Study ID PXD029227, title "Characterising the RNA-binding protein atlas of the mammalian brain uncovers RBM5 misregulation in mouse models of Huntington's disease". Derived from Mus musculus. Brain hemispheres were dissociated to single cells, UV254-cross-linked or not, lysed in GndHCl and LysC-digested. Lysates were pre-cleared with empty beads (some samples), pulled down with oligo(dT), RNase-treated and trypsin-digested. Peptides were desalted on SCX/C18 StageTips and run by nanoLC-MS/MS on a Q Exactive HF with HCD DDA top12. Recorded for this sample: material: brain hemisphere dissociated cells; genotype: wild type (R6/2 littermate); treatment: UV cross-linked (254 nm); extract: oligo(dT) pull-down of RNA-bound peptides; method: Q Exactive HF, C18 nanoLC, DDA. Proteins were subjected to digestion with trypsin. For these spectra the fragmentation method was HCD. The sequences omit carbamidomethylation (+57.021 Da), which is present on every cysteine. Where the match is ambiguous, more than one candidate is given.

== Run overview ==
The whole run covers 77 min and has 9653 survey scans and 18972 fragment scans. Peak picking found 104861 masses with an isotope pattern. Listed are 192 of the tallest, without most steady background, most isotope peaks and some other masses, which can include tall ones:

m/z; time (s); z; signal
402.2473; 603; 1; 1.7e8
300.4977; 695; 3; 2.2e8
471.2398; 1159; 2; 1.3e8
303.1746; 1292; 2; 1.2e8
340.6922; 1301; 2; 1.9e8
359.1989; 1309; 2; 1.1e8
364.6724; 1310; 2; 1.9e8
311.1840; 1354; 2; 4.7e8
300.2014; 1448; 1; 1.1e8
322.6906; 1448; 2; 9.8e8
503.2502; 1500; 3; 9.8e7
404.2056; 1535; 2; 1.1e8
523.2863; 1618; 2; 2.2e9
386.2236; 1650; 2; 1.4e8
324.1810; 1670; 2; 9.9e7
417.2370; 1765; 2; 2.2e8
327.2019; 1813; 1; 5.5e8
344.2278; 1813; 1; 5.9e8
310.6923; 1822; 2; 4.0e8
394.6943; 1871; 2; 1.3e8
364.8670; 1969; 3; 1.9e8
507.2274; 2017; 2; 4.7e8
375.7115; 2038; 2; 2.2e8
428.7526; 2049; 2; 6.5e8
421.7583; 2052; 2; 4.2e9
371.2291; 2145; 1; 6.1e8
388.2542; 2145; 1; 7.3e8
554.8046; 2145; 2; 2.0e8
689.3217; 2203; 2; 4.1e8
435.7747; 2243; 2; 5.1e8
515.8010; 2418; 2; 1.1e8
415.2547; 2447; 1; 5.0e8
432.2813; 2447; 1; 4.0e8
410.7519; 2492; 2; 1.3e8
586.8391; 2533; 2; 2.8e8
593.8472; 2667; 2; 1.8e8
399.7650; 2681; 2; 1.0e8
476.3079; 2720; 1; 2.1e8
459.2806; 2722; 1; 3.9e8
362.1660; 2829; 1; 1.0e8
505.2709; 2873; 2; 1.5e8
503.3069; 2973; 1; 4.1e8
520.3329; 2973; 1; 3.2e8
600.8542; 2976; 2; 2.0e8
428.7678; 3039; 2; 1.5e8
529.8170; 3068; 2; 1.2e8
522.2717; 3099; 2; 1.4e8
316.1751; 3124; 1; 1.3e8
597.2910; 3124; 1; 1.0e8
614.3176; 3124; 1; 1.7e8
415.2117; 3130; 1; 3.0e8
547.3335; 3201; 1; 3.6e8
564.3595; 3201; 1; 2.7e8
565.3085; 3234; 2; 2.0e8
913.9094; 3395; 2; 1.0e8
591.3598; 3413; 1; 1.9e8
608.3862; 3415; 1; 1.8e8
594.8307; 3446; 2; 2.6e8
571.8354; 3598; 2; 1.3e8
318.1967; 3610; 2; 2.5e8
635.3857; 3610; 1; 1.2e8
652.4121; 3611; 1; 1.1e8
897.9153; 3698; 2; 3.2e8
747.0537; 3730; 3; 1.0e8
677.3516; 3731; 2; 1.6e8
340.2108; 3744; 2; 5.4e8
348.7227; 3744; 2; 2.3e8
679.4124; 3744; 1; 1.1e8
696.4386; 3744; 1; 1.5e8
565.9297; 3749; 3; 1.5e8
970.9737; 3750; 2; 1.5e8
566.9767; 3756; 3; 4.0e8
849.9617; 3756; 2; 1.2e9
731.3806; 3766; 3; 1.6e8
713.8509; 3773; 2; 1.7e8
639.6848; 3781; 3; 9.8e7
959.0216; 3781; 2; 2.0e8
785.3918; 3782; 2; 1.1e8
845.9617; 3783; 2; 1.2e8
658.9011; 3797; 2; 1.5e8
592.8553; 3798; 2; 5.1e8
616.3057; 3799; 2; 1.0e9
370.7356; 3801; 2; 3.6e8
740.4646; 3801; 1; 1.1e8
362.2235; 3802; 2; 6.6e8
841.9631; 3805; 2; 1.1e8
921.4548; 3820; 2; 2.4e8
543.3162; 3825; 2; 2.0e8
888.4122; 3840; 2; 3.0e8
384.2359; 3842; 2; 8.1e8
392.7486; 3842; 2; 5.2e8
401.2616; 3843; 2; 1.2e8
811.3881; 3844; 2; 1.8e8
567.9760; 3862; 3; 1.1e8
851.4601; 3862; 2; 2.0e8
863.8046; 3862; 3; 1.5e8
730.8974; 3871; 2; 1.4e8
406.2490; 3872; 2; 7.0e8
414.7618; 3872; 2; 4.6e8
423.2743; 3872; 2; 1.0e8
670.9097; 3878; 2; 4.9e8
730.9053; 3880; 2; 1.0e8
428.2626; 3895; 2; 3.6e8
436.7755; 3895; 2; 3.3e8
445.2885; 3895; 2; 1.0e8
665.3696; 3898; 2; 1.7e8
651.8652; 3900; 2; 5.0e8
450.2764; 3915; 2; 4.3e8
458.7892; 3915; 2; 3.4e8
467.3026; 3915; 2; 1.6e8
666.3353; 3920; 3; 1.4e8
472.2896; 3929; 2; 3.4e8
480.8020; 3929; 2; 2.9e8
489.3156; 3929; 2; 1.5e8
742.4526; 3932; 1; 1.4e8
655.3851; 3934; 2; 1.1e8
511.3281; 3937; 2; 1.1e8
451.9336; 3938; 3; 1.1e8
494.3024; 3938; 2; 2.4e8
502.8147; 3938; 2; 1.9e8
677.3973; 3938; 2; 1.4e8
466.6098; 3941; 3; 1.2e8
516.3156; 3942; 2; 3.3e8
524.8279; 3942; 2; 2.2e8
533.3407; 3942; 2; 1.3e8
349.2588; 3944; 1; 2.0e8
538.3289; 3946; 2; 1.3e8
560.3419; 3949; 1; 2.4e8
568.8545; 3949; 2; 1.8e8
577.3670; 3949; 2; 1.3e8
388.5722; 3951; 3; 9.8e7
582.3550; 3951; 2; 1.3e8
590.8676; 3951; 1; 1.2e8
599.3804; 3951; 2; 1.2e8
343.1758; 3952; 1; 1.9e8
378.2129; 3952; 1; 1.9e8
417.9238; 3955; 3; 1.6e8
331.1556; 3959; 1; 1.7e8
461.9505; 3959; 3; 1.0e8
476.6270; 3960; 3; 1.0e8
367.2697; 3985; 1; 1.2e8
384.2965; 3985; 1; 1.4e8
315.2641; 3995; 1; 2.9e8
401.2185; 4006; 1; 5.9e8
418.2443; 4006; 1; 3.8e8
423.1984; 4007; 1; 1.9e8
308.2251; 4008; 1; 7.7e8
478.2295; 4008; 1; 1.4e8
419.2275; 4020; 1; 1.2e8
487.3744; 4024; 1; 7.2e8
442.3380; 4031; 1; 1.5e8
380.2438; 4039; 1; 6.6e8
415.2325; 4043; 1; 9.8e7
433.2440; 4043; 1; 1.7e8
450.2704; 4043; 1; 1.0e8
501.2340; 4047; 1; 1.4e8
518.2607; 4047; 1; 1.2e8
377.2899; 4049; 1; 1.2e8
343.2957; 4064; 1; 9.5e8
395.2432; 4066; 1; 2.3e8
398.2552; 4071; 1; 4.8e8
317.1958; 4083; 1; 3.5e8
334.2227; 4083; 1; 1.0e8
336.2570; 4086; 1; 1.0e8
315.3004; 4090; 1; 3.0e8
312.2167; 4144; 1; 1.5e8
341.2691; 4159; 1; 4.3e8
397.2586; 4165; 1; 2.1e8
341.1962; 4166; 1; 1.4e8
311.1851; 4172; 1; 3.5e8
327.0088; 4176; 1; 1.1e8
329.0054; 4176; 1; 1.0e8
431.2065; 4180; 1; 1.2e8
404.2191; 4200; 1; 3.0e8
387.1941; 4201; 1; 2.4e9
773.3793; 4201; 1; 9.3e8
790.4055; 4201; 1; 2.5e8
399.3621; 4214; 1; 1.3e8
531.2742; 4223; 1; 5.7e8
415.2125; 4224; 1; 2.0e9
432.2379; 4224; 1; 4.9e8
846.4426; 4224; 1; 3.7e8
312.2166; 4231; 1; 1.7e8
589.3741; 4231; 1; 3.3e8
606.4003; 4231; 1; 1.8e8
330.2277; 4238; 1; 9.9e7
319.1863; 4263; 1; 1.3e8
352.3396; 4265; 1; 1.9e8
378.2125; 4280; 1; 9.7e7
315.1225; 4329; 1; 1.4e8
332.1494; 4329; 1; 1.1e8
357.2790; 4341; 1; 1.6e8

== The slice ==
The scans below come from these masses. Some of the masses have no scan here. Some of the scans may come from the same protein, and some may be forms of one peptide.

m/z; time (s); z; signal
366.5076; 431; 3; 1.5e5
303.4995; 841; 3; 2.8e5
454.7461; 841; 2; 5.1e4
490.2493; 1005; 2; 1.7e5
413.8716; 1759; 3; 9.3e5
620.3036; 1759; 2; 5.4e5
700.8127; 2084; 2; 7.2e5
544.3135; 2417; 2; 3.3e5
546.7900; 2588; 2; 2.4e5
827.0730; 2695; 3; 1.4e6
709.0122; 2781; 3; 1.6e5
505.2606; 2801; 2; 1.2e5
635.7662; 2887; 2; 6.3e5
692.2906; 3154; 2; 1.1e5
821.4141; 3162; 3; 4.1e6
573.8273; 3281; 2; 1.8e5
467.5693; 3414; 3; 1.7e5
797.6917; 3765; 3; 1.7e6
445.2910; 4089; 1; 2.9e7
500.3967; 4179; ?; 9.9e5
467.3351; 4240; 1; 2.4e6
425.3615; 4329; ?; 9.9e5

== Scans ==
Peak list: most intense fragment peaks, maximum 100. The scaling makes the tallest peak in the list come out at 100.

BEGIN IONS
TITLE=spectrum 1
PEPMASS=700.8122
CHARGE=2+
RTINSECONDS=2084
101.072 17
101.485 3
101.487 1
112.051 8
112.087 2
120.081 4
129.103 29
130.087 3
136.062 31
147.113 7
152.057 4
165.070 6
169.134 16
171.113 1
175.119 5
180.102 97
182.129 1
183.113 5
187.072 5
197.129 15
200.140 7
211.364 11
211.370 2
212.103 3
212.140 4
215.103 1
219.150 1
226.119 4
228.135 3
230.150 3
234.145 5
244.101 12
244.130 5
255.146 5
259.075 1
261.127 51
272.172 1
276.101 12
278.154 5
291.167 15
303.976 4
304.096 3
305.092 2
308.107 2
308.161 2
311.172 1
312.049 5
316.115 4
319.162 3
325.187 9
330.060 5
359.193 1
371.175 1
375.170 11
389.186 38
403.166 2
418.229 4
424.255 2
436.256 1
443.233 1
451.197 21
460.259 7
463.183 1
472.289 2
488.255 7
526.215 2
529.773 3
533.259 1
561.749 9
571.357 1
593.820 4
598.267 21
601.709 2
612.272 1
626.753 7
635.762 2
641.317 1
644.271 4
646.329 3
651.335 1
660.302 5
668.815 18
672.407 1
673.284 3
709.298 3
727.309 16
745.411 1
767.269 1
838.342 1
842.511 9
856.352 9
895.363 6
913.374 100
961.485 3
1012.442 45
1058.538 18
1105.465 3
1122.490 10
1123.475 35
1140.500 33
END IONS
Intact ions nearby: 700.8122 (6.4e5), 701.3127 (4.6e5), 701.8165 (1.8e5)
Annotated peaks: 147.113 is y1+; 234.145 is y2+; 291.167 is y3+; 451.197 is y4+; 598.267 is y5+; 727.309 is y6+; 856.352 is y7+; 913.374 is y8+; 1012.442 is y9+; 1140.500 is y10+; 644.271 is y11++; 261.127 is b2+; 389.186 is b3+; 488.255 is b4+; 129.103 is y1-H2O+; 130.087 is y1-NH3+; 709.298 is y6-H2O+; 838.342 is y7-H2O+; 895.363 is y8-H2O+; 1122.490 is y10-H2O+; 1123.475 is y10-NH3+; 561.749 is y10-H2O++; 612.272 is y11-CH4SO++; 635.762 is y11-NH3++; 197.129 is b2-CH4SO+; 325.187 is b3-CH4SO+; 371.175 is b3-H2O+; 424.255 is b4-CH4SO+; 460.259 is a4+; 668.815 is p-CH4SO++; 187.072 is internal GE; 200.140 is internal QV-CO; 228.135 is internal QV; 276.101 is internal M(+15.99)Q; 305.092 is internal CGS; 308.107 is internal FC; 316.115 is internal GEE; 375.170 is internal M(+15.99)QV; 463.183 is internal GEEF; 101.072 is imm Q; 120.081 is imm F
Interpretation: LM(+15.99)QVGEEFCGSK
Posterior probability: 0.99

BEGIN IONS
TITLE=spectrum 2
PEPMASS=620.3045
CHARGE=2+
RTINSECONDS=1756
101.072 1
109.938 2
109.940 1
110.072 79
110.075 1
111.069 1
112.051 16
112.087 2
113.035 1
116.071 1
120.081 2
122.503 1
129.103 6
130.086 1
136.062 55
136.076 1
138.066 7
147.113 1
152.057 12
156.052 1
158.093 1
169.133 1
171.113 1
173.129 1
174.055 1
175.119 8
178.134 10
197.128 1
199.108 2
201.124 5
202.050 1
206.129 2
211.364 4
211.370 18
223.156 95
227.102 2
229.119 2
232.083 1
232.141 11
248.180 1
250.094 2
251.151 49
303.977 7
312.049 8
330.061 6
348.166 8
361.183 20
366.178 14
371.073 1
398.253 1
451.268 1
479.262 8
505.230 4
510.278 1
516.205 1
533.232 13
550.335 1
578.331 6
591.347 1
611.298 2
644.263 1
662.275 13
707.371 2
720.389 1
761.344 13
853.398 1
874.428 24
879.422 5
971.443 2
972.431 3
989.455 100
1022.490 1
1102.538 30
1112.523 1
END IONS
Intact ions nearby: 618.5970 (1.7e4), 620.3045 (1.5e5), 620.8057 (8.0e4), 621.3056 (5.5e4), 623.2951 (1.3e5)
Annotated peaks: 175.119 is y1+; 232.141 is y2+; 361.183 is y3+; 533.232 is y5+; 662.275 is y6+; 761.344 is y7+; 874.428 is y8+; 989.455 is y9+; 1102.538 is y10+; 251.151 is b2+; 366.178 is b3+; 479.262 is b4+; 578.331 is b5+; 707.371 is b6+; 879.422 is b8+; 158.093 is y1-NH3+; 516.205 is y5-NH3+; 644.263 is y6-H2O+; 971.443 is y9-H2O+; 972.431 is y9-NH3+; 348.166 is b3-H2O+; 223.156 is a2+; 451.268 is a4+; 550.335 is a5+; 611.298 is p-H2O++; 201.124 is internal ID-CO; 229.119 is internal ID; 110.072 is imm H; 112.087 is imm R-NH3
Interpretation: HIDLVEGDEGR
Posterior probability: 0.99

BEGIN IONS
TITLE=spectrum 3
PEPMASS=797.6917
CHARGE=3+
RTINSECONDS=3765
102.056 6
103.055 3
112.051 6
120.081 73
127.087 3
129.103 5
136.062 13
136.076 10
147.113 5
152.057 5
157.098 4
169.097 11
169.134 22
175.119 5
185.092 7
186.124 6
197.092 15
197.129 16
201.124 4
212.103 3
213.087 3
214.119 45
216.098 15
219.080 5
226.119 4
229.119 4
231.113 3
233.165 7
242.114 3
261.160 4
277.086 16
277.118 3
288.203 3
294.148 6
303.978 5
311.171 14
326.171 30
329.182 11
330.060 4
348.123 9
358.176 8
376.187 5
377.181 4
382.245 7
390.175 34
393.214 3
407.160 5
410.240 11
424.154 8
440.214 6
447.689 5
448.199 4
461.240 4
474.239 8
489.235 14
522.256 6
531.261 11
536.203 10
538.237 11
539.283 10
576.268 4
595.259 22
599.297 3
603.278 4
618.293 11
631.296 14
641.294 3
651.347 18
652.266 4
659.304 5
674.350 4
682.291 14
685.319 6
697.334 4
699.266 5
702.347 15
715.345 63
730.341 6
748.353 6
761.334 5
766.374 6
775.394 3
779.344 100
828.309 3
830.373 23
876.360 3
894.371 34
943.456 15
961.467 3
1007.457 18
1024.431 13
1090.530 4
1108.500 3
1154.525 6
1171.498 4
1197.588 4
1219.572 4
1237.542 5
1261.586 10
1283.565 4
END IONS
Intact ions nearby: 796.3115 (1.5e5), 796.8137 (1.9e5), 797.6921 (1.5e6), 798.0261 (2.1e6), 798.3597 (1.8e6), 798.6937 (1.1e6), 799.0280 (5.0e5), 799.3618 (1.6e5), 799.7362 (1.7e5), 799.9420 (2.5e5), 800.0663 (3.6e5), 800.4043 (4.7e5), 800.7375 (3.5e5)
Annotated peaks: 147.113 is y1+; 538.237 is y4+; 595.259 is y5+; 682.291 is y6+; 779.344 is y7+; 390.175 is y7++; 894.371 is y8+; 447.689 is y8++; 1007.457 is y9+; 1154.525 is y10+; 1283.565 is y11+; 214.119 is b2+; 311.171 is b3+; 410.240 is b4+; 539.283 is b5+; 702.347 is b6+; 961.467 is b9+; 1108.500 is b10+; 1237.542 is b11+; 129.103 is y1-H2O+; 424.154 is y3-NH3+; 761.334 is y7-H2O+; 876.360 is y8-H2O+; 197.092 is b2-NH3+; 294.148 is b3-NH3+; 393.214 is b4-NH3+; 522.256 is b5-NH3+; 685.319 is b6-NH3+; 943.456 is b9-H2O+; 186.124 is a2+; 382.245 is a4+; 674.350 is a6+; 157.098 is internal PS-CO; 169.134 is internal PV-CO; 185.092 is internal PS; 197.129 is internal PV; 201.124 is internal VE-CO; 212.103 is internal NP; 213.087 is internal DP; 219.080 is internal AM(+15.99); 229.119 is internal VE; 233.165 is internal FL-CO; 242.114 is internal PSG; 261.160 is internal FL; 277.086 is internal M(+15.99)E; 277.118 is internal EF; 326.171 is internal PVE; 348.123 is internal AM(+15.99)E; 376.187 is internal FLD; 407.160 is internal STAM(+15.99); 440.214 is internal NPVE; 489.235 is internal PVEY; 576.268 is internal PVEYS; 102.056 is imm E; 120.081 is imm F; 136.076 is imm Y
Interpretation: VNPVEYSTAM(+15.99)EFLDPSGPM(+31.99)MK
Posterior probability: 0.45
Other possibilities: VNPVEYSTAM(+15.99)EFLDPSGPMM(+31.99)K (confidence 0.45)
Localization is not certain.

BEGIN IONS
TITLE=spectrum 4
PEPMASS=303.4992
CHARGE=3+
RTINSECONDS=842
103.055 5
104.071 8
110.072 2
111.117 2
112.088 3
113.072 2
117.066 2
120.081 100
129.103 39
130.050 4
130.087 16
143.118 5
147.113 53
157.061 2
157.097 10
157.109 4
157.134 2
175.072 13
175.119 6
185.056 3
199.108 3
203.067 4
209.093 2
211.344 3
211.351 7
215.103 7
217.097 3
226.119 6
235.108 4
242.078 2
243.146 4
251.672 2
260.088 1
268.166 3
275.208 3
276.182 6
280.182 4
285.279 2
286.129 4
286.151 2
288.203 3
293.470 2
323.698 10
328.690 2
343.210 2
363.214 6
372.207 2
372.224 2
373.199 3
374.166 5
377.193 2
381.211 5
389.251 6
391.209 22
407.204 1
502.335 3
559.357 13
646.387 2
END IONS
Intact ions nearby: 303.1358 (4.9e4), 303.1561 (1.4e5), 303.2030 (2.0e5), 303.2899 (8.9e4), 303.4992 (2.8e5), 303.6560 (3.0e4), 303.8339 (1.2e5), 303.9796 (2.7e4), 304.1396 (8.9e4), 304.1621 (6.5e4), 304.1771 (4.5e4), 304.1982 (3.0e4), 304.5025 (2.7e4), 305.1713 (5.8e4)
Annotated peaks: 147.113 is y1+; 275.208 is y2+; 389.251 is y3+; 502.335 is y4+; 251.672 is y4++; 559.357 is y5+; 280.182 is y5++; 646.387 is y6+; 323.698 is y6++; 381.211 is y7++; 129.103 is y1-H2O+; 130.087 is y1-NH3+; 372.224 is y3-NH3+; 372.207 is y7-H2O++; 235.108 is a2+; 175.072 is internal DS-CO; 185.056 is internal DS-H2O; 203.067 is internal DS; 242.078 is internal DSG-H2O; 243.146 is internal NK; 260.088 is internal DSG; 120.081 is imm F
Interpretation: FDSGLNKK
Posterior probability: 0.99

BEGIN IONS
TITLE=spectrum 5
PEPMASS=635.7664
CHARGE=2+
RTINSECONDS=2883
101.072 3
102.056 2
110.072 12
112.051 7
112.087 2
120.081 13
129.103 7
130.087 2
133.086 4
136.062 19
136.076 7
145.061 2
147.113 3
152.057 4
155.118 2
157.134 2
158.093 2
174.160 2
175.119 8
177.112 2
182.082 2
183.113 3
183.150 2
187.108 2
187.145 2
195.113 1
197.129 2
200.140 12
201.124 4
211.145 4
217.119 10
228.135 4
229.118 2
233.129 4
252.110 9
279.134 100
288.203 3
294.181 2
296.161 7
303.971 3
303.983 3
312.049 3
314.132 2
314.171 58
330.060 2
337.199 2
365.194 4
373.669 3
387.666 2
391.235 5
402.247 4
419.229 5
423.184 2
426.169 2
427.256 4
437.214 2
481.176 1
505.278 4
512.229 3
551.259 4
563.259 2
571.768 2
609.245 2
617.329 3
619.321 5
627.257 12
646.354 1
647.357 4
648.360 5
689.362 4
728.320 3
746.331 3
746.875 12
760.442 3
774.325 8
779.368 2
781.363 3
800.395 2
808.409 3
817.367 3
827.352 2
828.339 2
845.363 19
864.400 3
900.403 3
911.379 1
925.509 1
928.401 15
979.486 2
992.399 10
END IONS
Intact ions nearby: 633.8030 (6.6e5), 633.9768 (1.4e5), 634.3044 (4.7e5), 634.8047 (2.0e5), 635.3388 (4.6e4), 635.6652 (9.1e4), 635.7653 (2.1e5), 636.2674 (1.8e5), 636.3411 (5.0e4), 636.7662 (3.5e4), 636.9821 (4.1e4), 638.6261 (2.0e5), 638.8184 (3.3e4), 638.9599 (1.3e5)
Annotated peaks: none made
Interpretation: unidentified

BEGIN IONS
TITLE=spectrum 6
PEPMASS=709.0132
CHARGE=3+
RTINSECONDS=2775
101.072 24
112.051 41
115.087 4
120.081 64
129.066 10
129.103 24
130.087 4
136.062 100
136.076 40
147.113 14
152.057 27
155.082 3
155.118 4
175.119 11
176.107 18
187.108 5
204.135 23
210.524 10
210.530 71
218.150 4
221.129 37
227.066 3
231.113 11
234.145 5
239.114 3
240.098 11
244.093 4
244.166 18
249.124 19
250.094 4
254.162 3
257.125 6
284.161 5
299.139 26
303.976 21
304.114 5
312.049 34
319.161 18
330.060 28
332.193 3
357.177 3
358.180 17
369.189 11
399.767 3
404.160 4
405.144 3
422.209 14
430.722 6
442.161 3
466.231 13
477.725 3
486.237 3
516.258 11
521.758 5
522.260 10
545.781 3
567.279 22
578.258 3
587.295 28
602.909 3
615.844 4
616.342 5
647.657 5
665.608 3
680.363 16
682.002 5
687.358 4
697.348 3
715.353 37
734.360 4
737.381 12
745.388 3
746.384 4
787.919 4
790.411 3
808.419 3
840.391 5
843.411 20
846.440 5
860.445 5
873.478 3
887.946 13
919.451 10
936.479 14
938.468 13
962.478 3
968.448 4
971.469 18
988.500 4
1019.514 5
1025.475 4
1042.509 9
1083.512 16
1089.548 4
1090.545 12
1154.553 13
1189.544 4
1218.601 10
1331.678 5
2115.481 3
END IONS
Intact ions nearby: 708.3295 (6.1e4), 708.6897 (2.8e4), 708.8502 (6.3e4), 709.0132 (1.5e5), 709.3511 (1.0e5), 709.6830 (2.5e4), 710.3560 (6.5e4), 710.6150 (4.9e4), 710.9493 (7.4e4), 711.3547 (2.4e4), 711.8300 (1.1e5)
Annotated peaks: 147.113 is y1+; 204.135 is y2+; 319.161 is y3+; 466.231 is y4+; 567.279 is y5+; 680.363 is y6+; 808.419 is y7+; 936.479 is y8+; 1083.512 is y9+; 1154.553 is y10+; 254.162 is b2+; 369.189 is b3+; 516.258 is b4+; 587.295 is b5+; 715.353 is b6+; 358.180 is b6++; 843.411 is b7+; 422.209 is b7++; 971.469 is b8+; 486.237 is b8++; 1042.509 is b9+; 521.758 is b9++; 1189.544 is b10+; 129.103 is y1-H2O+; 130.087 is y1-NH3+; 187.108 is y2-NH3+; 790.411 is y7-H2O+; 919.451 is y8-NH3+; 1019.514 is y9-CH4SO+; 697.348 is b6-H2O+; 477.725 is b8-NH3++; 1025.475 is b9-NH3+; 687.358 is a6+; 404.160 is internal M(+15.99)QQ; 101.072 is imm Q; 120.081 is imm F
Interpretation: RPDFAQQQAM(+15.99)QQLTFDGK
Posterior probability: 0.99

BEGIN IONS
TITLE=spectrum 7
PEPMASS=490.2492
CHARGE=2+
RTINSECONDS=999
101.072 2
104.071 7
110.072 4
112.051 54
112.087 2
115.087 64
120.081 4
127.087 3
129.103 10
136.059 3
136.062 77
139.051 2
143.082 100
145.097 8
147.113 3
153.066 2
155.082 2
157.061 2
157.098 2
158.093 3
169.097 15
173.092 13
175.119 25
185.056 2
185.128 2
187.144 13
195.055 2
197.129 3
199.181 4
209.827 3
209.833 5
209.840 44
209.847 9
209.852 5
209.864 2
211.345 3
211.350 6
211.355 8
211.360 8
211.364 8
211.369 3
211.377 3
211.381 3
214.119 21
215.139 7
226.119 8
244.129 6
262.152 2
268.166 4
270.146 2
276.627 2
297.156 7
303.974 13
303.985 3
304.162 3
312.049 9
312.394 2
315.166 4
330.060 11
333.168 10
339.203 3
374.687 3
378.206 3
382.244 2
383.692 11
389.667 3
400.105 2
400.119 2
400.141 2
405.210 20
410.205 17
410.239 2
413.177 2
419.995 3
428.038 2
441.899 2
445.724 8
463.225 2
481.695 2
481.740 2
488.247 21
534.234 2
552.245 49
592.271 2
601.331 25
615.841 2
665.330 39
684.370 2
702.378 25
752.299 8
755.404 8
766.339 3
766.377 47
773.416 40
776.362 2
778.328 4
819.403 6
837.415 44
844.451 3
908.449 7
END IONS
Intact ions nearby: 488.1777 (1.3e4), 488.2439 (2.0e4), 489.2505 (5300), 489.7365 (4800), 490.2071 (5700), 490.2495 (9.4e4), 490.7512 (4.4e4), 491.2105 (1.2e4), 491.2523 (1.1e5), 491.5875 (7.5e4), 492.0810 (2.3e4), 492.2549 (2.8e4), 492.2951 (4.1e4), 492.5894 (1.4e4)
Annotated peaks: 175.119 is y1+; 304.162 is y2+; 405.210 is y3+; 552.245 is y4+; 276.627 is y4++; 665.330 is y5+; 333.168 is y5++; 766.377 is y6+; 383.692 is y6++; 837.415 is y7+; 908.449 is y8+; 143.082 is b2+; 214.119 is b3+; 315.166 is b4+; 158.093 is y1-NH3+; 488.247 is y4-CH4SO+; 534.234 is y4-H2O+; 601.331 is y5-CH4SO+; 702.378 is y6-CH4SO+; 374.687 is y6-H2O++; 773.416 is y7-CH4SO+; 819.403 is y7-H2O+; 410.205 is y7-H2O++; 844.451 is y8-CH4SO+; 445.724 is y8-H2O++; 297.156 is b4-H2O+; 410.239 is b5-H2O+; 115.087 is a2+; 145.097 is internal AT-CO; 155.082 is internal AT-H2O; 173.092 is internal AT; 187.144 is internal TL-CO; 197.129 is internal TL-H2O; 215.139 is internal TL; 226.119 is internal AAT-H2O; 244.129 is internal AAT; 463.225 is internal TLM(+15.99)T; 112.087 is imm R-NH3
Interpretation: AAATLM(+15.99)TER
Posterior probability: 0.99

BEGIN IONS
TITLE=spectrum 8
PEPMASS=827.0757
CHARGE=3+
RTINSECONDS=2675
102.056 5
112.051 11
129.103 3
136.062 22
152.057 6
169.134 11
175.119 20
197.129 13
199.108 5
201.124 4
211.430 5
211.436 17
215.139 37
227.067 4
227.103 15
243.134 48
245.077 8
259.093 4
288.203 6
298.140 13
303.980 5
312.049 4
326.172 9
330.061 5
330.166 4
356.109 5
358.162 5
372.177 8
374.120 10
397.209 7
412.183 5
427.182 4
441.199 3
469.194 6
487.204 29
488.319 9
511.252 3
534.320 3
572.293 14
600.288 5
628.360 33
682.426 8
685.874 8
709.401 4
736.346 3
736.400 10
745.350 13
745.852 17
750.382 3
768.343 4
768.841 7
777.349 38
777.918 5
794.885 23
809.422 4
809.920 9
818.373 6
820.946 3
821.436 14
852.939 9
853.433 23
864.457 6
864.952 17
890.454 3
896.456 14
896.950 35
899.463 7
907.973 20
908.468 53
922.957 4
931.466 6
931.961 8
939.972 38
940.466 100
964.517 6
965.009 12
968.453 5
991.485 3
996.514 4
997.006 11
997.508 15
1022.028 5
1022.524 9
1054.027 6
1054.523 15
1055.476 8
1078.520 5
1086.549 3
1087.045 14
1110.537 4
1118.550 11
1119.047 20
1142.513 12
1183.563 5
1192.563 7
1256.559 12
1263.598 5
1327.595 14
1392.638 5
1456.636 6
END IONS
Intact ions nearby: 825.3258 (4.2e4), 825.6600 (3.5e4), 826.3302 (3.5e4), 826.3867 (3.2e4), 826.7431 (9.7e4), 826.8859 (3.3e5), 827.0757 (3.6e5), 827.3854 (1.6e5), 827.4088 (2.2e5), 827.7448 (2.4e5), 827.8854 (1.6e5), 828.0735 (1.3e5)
Annotated peaks: 175.119 is y1+; 288.203 is y2+; 488.319 is y4+; 682.426 is y6+; 534.320 is y10++; 628.360 is y12++; 685.874 is y13++; 736.400 is y14++; 809.920 is y15++; 853.433 is y16++; 896.950 is y17++; 940.466 is y18++; 997.006 is y19++; 1054.523 is y20++; 1119.047 is y21++; 1183.563 is y22++; 243.134 is b2+; 372.177 is b3+; 487.204 is b4+; 600.288 is b5+; 777.918 is y15-CH4SO++; 821.436 is y16-CH4SO++; 864.952 is y17-CH4SO++; 908.468 is y18-CH4SO++; 931.466 is y18-H2O++; 965.009 is y19-CH4SO++; 1022.524 is y20-CH4SO++; 1087.045 is y21-CH4SO++; 1110.537 is y21-NH3++; 469.194 is b4-H2O+; 215.139 is a2+; 572.293 is a5+; 356.109 is internal EED-H2O; 358.162 is internal EDI; 374.120 is internal EED; 102.056 is imm E; 931.961 is y18-H2O++ isotope; 997.508 is y19++ isotope
Interpretation: LEEDISSSM(+15.99)TN(+0.98)STAASRPPVTLR
Posterior probability: 0.98

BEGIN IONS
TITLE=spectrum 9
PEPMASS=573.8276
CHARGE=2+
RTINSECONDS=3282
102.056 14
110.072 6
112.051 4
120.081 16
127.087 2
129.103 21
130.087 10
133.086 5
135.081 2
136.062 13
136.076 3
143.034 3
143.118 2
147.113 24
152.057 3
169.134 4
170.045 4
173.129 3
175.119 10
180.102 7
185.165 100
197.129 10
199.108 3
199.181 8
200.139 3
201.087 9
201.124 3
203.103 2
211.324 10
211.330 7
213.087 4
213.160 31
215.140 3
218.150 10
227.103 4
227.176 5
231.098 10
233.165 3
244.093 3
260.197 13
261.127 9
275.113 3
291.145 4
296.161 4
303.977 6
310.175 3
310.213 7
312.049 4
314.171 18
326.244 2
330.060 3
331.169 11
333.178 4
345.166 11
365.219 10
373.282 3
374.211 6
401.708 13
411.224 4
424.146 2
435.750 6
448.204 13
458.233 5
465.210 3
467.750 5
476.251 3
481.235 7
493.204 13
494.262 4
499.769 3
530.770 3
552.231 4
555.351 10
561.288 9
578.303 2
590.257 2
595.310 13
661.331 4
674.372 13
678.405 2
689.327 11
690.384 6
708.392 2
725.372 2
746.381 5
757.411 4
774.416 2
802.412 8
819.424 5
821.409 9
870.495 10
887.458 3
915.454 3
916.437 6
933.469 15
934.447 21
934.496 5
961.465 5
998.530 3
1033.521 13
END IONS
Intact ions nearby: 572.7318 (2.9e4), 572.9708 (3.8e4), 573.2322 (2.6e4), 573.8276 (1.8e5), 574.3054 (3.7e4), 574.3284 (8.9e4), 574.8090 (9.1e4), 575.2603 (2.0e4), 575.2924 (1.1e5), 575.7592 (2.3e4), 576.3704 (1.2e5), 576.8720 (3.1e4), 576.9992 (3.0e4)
Annotated peaks: 147.113 is y1+; 333.178 is y3+; 448.204 is y4+; 561.288 is y5+; 674.372 is y6+; 821.409 is y7+; 934.496 is y8+; 467.750 is y8++; 213.160 is b2+; 326.244 is b3+; 129.103 is y1-H2O+; 130.087 is y1-NH3+; 757.411 is y7-CH4SO+; 870.495 is y8-CH4SO+; 435.750 is y8-CH4SO++; 185.165 is a2+; 374.211 is internal IIM(+15.99); 102.056 is imm E
Interpretation: VIIM(+15.99)ILN(+0.98)GEK
Posterior probability: 0.99

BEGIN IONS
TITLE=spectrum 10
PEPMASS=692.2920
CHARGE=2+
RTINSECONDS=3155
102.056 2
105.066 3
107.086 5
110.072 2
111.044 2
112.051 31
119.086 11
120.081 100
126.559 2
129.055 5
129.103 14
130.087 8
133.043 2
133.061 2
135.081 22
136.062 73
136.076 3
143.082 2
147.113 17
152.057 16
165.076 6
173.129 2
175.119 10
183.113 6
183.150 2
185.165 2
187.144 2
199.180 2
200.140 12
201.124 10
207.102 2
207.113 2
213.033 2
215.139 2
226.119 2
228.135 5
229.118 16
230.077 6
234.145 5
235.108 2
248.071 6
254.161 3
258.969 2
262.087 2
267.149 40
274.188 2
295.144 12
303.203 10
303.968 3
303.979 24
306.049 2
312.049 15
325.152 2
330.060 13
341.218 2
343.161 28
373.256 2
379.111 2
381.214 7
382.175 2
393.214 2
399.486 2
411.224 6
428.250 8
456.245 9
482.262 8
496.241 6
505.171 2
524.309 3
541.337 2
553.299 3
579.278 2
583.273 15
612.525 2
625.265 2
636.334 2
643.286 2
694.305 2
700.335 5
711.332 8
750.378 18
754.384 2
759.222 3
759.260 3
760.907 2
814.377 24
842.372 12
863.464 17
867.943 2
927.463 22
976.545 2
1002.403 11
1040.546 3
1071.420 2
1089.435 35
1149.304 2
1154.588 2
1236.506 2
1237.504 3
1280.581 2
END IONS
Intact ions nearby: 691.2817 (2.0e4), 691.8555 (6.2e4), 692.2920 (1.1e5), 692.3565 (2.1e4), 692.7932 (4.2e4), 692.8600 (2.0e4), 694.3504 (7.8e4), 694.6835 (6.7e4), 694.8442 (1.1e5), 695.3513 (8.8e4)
Annotated peaks: 147.113 is y1+; 234.145 is y2+; 381.214 is y3+; 496.241 is y4+; 583.273 is y5+; 711.332 is y6+; 842.372 is y7+; 1002.403 is y8+; 1089.435 is y9+; 1236.506 is y10+; 295.144 is b2+; 382.175 is b3+; 129.103 is y1-H2O+; 130.087 is y1-NH3+; 694.305 is y6-NH3+; 1071.420 is y9-H2O+; 267.149 is a2+; 379.111 is internal SCM; 120.081 is imm F; 133.043 is imm C(cam); 1237.504 is y10+ isotope
Interpretation: FFSCMQSDFSK
Posterior probability: 0.99

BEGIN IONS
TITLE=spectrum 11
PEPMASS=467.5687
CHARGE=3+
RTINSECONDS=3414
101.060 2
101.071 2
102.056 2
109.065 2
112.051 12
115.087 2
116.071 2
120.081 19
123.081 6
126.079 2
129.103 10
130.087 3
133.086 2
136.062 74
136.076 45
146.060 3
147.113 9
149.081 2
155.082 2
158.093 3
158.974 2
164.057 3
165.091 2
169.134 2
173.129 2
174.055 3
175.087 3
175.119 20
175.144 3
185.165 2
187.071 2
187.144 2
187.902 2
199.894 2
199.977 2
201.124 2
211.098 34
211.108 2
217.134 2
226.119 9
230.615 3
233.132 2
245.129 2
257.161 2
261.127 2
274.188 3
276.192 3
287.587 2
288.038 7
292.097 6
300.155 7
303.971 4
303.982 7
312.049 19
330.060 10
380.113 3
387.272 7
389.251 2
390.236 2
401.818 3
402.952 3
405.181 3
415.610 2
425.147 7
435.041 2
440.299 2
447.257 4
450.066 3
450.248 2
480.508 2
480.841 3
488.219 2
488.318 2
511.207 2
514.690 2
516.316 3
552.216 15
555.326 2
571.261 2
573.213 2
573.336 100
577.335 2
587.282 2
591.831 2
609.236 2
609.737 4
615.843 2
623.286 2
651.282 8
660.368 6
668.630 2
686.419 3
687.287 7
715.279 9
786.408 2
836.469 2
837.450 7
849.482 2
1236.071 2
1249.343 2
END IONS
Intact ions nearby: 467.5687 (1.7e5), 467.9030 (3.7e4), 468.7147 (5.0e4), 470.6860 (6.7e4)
Annotated peaks: 175.119 is y1+; 274.188 is y2+; 387.272 is y3+; 516.316 is y4+; 573.336 is y5+; 686.419 is y6+; 849.482 is y7+; 261.127 is b2+; 405.181 is b4+; 552.216 is b5+; 715.279 is b6+; 158.093 is y1-NH3+; 257.161 is y2-NH3+; 555.326 is y5-H2O+; 488.219 is b5-CH4SO+; 651.282 is b6-CH4SO+; 233.132 is a2+; 687.287 is a6+; 292.097 is internal SGM(+15.99); 300.155 is internal LGE; 102.056 is imm E; 136.076 is imm Y
Interpretation: M(+15.99)ISGM(+15.99)YLGEIVR
Posterior probability: 0.99

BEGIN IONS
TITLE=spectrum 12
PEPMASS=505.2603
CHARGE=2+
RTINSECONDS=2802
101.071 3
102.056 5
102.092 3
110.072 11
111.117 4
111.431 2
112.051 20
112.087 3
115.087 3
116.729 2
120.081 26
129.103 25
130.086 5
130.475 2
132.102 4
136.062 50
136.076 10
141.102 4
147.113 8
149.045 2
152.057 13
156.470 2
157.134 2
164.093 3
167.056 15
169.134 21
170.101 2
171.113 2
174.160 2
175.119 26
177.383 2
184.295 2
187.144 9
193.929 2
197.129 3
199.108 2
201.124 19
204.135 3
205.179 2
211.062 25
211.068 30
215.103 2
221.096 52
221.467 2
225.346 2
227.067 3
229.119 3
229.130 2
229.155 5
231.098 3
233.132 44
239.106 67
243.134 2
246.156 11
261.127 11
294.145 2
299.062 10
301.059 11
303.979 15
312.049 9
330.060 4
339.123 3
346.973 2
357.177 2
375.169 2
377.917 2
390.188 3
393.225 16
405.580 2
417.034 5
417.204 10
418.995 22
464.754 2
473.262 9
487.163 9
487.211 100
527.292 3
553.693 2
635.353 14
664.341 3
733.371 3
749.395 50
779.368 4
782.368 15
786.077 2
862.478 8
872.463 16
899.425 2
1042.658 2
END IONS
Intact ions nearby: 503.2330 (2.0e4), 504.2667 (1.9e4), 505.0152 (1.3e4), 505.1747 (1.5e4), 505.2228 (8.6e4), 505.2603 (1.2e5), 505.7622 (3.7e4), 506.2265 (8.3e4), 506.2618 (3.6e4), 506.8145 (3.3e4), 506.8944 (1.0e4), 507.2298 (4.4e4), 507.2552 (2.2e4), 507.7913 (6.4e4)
Annotated peaks: 175.119 is y1+; 246.156 is y2+; 393.225 is y3+; 635.353 is y5+; 749.395 is y6+; 862.478 is y7+; 261.127 is b2+; 375.169 is b3+; 229.130 is y2-NH3+; 197.129 is b2-CH4SO+; 233.132 is a2+; 473.262 is p-CH4SO++; 357.177 is internal LNE; 102.056 is imm E; 112.087 is imm R-NH3; 120.081 is imm F
Interpretation: M(+15.99)LNELFAR
Posterior probability: 0.99

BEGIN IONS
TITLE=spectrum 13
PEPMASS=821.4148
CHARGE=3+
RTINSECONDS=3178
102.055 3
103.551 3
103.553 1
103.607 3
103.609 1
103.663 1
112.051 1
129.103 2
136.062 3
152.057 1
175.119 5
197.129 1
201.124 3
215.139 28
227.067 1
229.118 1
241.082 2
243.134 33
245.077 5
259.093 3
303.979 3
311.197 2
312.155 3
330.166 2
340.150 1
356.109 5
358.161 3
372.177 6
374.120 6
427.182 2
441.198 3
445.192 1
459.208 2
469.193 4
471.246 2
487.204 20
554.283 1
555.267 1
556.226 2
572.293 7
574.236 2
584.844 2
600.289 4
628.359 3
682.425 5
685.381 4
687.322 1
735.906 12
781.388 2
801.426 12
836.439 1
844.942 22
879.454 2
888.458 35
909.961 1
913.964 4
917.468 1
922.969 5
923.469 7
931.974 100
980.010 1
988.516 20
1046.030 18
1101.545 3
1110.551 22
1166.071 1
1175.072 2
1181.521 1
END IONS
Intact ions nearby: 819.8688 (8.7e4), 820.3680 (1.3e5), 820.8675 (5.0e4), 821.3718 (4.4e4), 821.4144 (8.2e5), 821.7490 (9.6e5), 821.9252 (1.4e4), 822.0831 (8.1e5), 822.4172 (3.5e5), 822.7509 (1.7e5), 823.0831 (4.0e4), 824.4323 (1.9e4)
Relative to scan 8, this peptide measures about 16.98 Da lighter. The peaks in common include scan 8's b2+, b3+, b4+, b5+, y1+, y6+ and y12++. Moved by the same mass, divided by the ion's charge: that scan's y15++ to 801.426, y16++ to 844.942, y17++ to 888.458, y18++ to 931.974, y19++ to 988.516.
Annotated peaks: 175.119 is y1+; 682.425 is y6+; 584.844 is y11++; 628.359 is y12++; 685.381 is y13++; 735.906 is y14++; 801.426 is y15++; 844.942 is y16++; 888.458 is y17++; 931.974 is y18++; 988.516 is y19++; 1046.030 is y20++; 1110.551 is y21++; 1175.072 is y22++; 243.134 is b2+; 372.177 is b3+; 487.204 is b4+; 600.289 is b5+; 687.322 is b6+; 879.454 is y17-H2O++; 922.969 is y18-H2O++; 923.469 is y18-NH3++; 980.010 is y19-NH3++; 1101.545 is y21-H2O++; 1166.071 is y22-H2O++; 469.193 is b4-H2O+; 215.139 is a2+; 459.208 is a4+; 572.293 is a5+; 197.129 is internal PV; 201.124 is internal IS; 227.067 is internal ED-H2O; 229.118 is internal DI; 241.082 is internal EE-H2O; 245.077 is internal ED; 259.093 is internal EE; 340.150 is internal EDI-H2O; 356.109 is internal EED-H2O; 358.161 is internal EDI; 374.120 is internal EED; 445.192 is internal EDIS; 102.055 is imm E
Interpretation: LEEDISSSMTNSTAASRPPVTLR
Posterior probability: 0.99

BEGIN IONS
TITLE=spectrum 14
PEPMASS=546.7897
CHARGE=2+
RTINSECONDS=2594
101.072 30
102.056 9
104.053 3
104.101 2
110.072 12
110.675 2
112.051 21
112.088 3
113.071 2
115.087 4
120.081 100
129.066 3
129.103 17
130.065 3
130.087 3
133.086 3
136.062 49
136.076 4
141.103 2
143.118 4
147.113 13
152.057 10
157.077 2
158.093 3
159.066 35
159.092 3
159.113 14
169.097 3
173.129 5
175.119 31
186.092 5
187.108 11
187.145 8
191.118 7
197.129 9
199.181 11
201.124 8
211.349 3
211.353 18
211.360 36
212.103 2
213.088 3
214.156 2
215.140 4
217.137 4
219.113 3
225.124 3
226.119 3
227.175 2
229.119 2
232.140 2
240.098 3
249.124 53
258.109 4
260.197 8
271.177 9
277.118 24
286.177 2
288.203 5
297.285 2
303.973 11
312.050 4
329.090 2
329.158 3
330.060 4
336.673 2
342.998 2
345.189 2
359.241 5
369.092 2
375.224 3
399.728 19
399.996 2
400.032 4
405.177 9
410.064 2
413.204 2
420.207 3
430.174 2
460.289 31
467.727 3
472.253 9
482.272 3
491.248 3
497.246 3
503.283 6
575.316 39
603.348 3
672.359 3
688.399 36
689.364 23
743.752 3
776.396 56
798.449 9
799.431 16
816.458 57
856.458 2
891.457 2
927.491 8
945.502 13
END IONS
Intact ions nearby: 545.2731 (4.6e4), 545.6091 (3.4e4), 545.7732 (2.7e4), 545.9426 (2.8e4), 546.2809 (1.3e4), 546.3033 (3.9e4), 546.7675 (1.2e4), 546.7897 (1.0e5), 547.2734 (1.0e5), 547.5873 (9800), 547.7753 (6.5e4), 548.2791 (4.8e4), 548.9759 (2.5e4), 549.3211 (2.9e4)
Annotated peaks: 175.119 is y1+; 288.203 is y2+; 359.241 is y3+; 460.289 is y4+; 575.316 is y5+; 688.399 is y6+; 816.458 is y7+; 945.502 is y8+; 277.118 is b2+; 405.177 is b3+; 158.093 is y1-NH3+; 271.177 is y2-NH3+; 798.449 is y7-H2O+; 799.431 is y7-NH3+; 399.728 is y7-H2O++; 927.491 is y8-H2O+; 249.124 is a2+; 201.124 is internal LD-CO; 229.119 is internal LD; 240.098 is internal EQ-H2O; 258.109 is internal EQ; 286.177 is internal TAI; 101.072 is imm Q; 102.056 is imm E; 112.088 is imm R-NH3; 120.081 is imm F
Interpretation: FEQLDTAIR
Posterior probability: 0.99

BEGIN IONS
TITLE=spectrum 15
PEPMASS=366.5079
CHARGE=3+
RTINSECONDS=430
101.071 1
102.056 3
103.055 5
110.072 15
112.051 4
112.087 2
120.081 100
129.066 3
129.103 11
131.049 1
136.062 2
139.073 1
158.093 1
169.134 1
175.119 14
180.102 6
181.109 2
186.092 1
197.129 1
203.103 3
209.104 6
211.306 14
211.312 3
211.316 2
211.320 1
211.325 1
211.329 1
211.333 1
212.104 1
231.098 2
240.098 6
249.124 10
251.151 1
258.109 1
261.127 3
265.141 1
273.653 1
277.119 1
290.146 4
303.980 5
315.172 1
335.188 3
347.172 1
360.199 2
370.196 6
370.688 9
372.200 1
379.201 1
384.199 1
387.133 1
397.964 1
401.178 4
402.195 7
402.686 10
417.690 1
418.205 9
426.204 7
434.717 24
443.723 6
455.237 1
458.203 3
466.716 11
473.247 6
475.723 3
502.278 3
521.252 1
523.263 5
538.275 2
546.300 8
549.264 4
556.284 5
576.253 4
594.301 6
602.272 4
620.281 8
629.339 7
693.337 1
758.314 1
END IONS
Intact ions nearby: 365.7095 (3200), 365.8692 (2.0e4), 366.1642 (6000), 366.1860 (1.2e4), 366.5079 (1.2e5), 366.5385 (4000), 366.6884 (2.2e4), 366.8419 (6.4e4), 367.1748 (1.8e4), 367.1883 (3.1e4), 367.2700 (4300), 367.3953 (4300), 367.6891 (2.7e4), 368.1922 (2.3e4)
Annotated peaks: 175.119 is y1+; 290.146 is y2+; 418.205 is y3+; 546.300 is y4+; 273.653 is y4++; 693.337 is y5+; 347.172 is y5++; 475.723 is y7++; 277.119 is b2+; 158.093 is y1-NH3+; 401.178 is y3-NH3+; 265.141 is y4-NH3++; 629.339 is y5-CH4SO+; 315.172 is y5-CH4SO++; 402.195 is y6-H2O++; 402.686 is y6-NH3++; 443.723 is y7-CH4SO++; 466.716 is y7-H2O++; 249.124 is a2+; 240.098 is internal EQ-H2O; 258.109 is internal EQ; 101.071 is imm Q; 102.056 is imm E; 112.087 is imm R-NH3; 120.081 is imm F
Interpretation: FEQM(+15.99)KQDR
Posterior probability: 0.99

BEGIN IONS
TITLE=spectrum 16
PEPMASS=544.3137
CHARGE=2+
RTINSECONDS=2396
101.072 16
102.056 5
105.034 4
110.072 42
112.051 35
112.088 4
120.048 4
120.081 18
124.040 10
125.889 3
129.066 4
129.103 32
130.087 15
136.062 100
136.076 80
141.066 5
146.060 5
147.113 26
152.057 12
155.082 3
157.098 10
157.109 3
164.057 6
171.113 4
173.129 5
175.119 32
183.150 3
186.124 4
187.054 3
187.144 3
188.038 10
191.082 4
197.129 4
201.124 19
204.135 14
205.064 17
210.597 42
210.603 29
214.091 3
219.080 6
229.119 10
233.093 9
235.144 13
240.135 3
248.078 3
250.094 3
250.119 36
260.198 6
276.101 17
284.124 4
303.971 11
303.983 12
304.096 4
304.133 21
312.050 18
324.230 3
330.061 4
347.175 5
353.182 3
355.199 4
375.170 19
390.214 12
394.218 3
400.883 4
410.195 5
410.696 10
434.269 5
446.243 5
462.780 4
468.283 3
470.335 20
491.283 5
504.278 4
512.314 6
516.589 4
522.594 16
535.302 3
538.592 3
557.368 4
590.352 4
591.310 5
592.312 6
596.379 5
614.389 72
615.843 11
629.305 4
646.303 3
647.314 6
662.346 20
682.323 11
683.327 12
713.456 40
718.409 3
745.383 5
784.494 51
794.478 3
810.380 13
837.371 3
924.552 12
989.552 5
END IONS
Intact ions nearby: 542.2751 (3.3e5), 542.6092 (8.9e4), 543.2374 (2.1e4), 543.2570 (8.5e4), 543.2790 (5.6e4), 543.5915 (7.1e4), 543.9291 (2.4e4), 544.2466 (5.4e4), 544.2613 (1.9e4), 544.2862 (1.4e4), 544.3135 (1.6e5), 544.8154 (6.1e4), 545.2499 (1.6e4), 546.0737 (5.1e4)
Annotated peaks: 147.113 is y1+; 260.198 is y2+; 470.335 is y4+; 557.368 is y5+; 614.389 is y6+; 713.456 is y7+; 784.494 is y8+; 157.098 is b2+; 304.133 is b3+; 375.170 is b4+; 130.087 is y1-NH3+; 596.379 is y6-H2O+; 924.552 is y10-CH4SO+; 240.135 is b3-CH4SO+; 129.103 is a2+; 347.175 is a4+; 512.314 is p-CH4SO++; 276.101 is internal GM(+15.99)A; 324.230 is internal PLL; 355.199 is internal GSPL
Interpretation: VGM(+15.99)AVGSPLLK
Posterior probability: 0.99

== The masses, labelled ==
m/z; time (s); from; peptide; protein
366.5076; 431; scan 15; FEQM(+15.99)KQDR; Pabpc1
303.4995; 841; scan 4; FDSGLNKK; Atp1b3
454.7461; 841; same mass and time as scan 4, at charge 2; FDSGLNKK; Atp1b3
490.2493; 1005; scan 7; AAATLM(+15.99)TER; Slc4a1
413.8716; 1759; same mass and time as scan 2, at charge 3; HIDLVEGDEGR; Hk1
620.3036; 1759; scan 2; HIDLVEGDEGR; Hk1
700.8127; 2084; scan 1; LM(+15.99)QVGEEFCGSK; Vps50
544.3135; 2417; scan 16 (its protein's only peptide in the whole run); VGM(+15.99)AVGSPLLK; Mrps18a (rests on one peptide)
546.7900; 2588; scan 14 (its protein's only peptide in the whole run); FEQLDTAIR; Abcd2 (rests on one peptide)
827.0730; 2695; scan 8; LEEDISSSM(+15.99)TN(+0.98)STAASRPPVTLR; Pcbp2
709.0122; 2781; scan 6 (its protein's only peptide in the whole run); RPDFAQQQAM(+15.99)QQLTFDGK; Wdr33 (rests on one peptide)
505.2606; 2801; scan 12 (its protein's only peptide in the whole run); M(+15.99)LNELFAR; Adcy8 (rests on one peptide)
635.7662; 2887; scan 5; unlabelled; -
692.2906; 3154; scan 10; FFSCMQSDFSK; Sirt2
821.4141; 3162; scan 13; LEEDISSSMTNSTAASRPPVTLR; Pcbp2
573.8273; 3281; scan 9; VIIM(+15.99)ILN(+0.98)GEK; Copb1
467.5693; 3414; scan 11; M(+15.99)ISGM(+15.99)YLGEIVR; Hk1 (or a close relative)
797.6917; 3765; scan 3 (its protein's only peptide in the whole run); VNPVEYSTAM(+15.99)EFLDPSGPM(+31.99)MK (site uncertain); Smpd4 (rests on one peptide)
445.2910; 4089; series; probably an ethoxylated polymer, one of a series with steps of C2H4O; -
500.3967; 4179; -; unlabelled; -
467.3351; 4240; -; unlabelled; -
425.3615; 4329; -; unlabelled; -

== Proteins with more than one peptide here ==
- Scans 2 and 11: 2 peptides of Hexokinase-1 (Hk1, P17710). These scans cover residues 300-310 and 800-811 of its 974 residues. 1 of the peptides could also come from a close relative.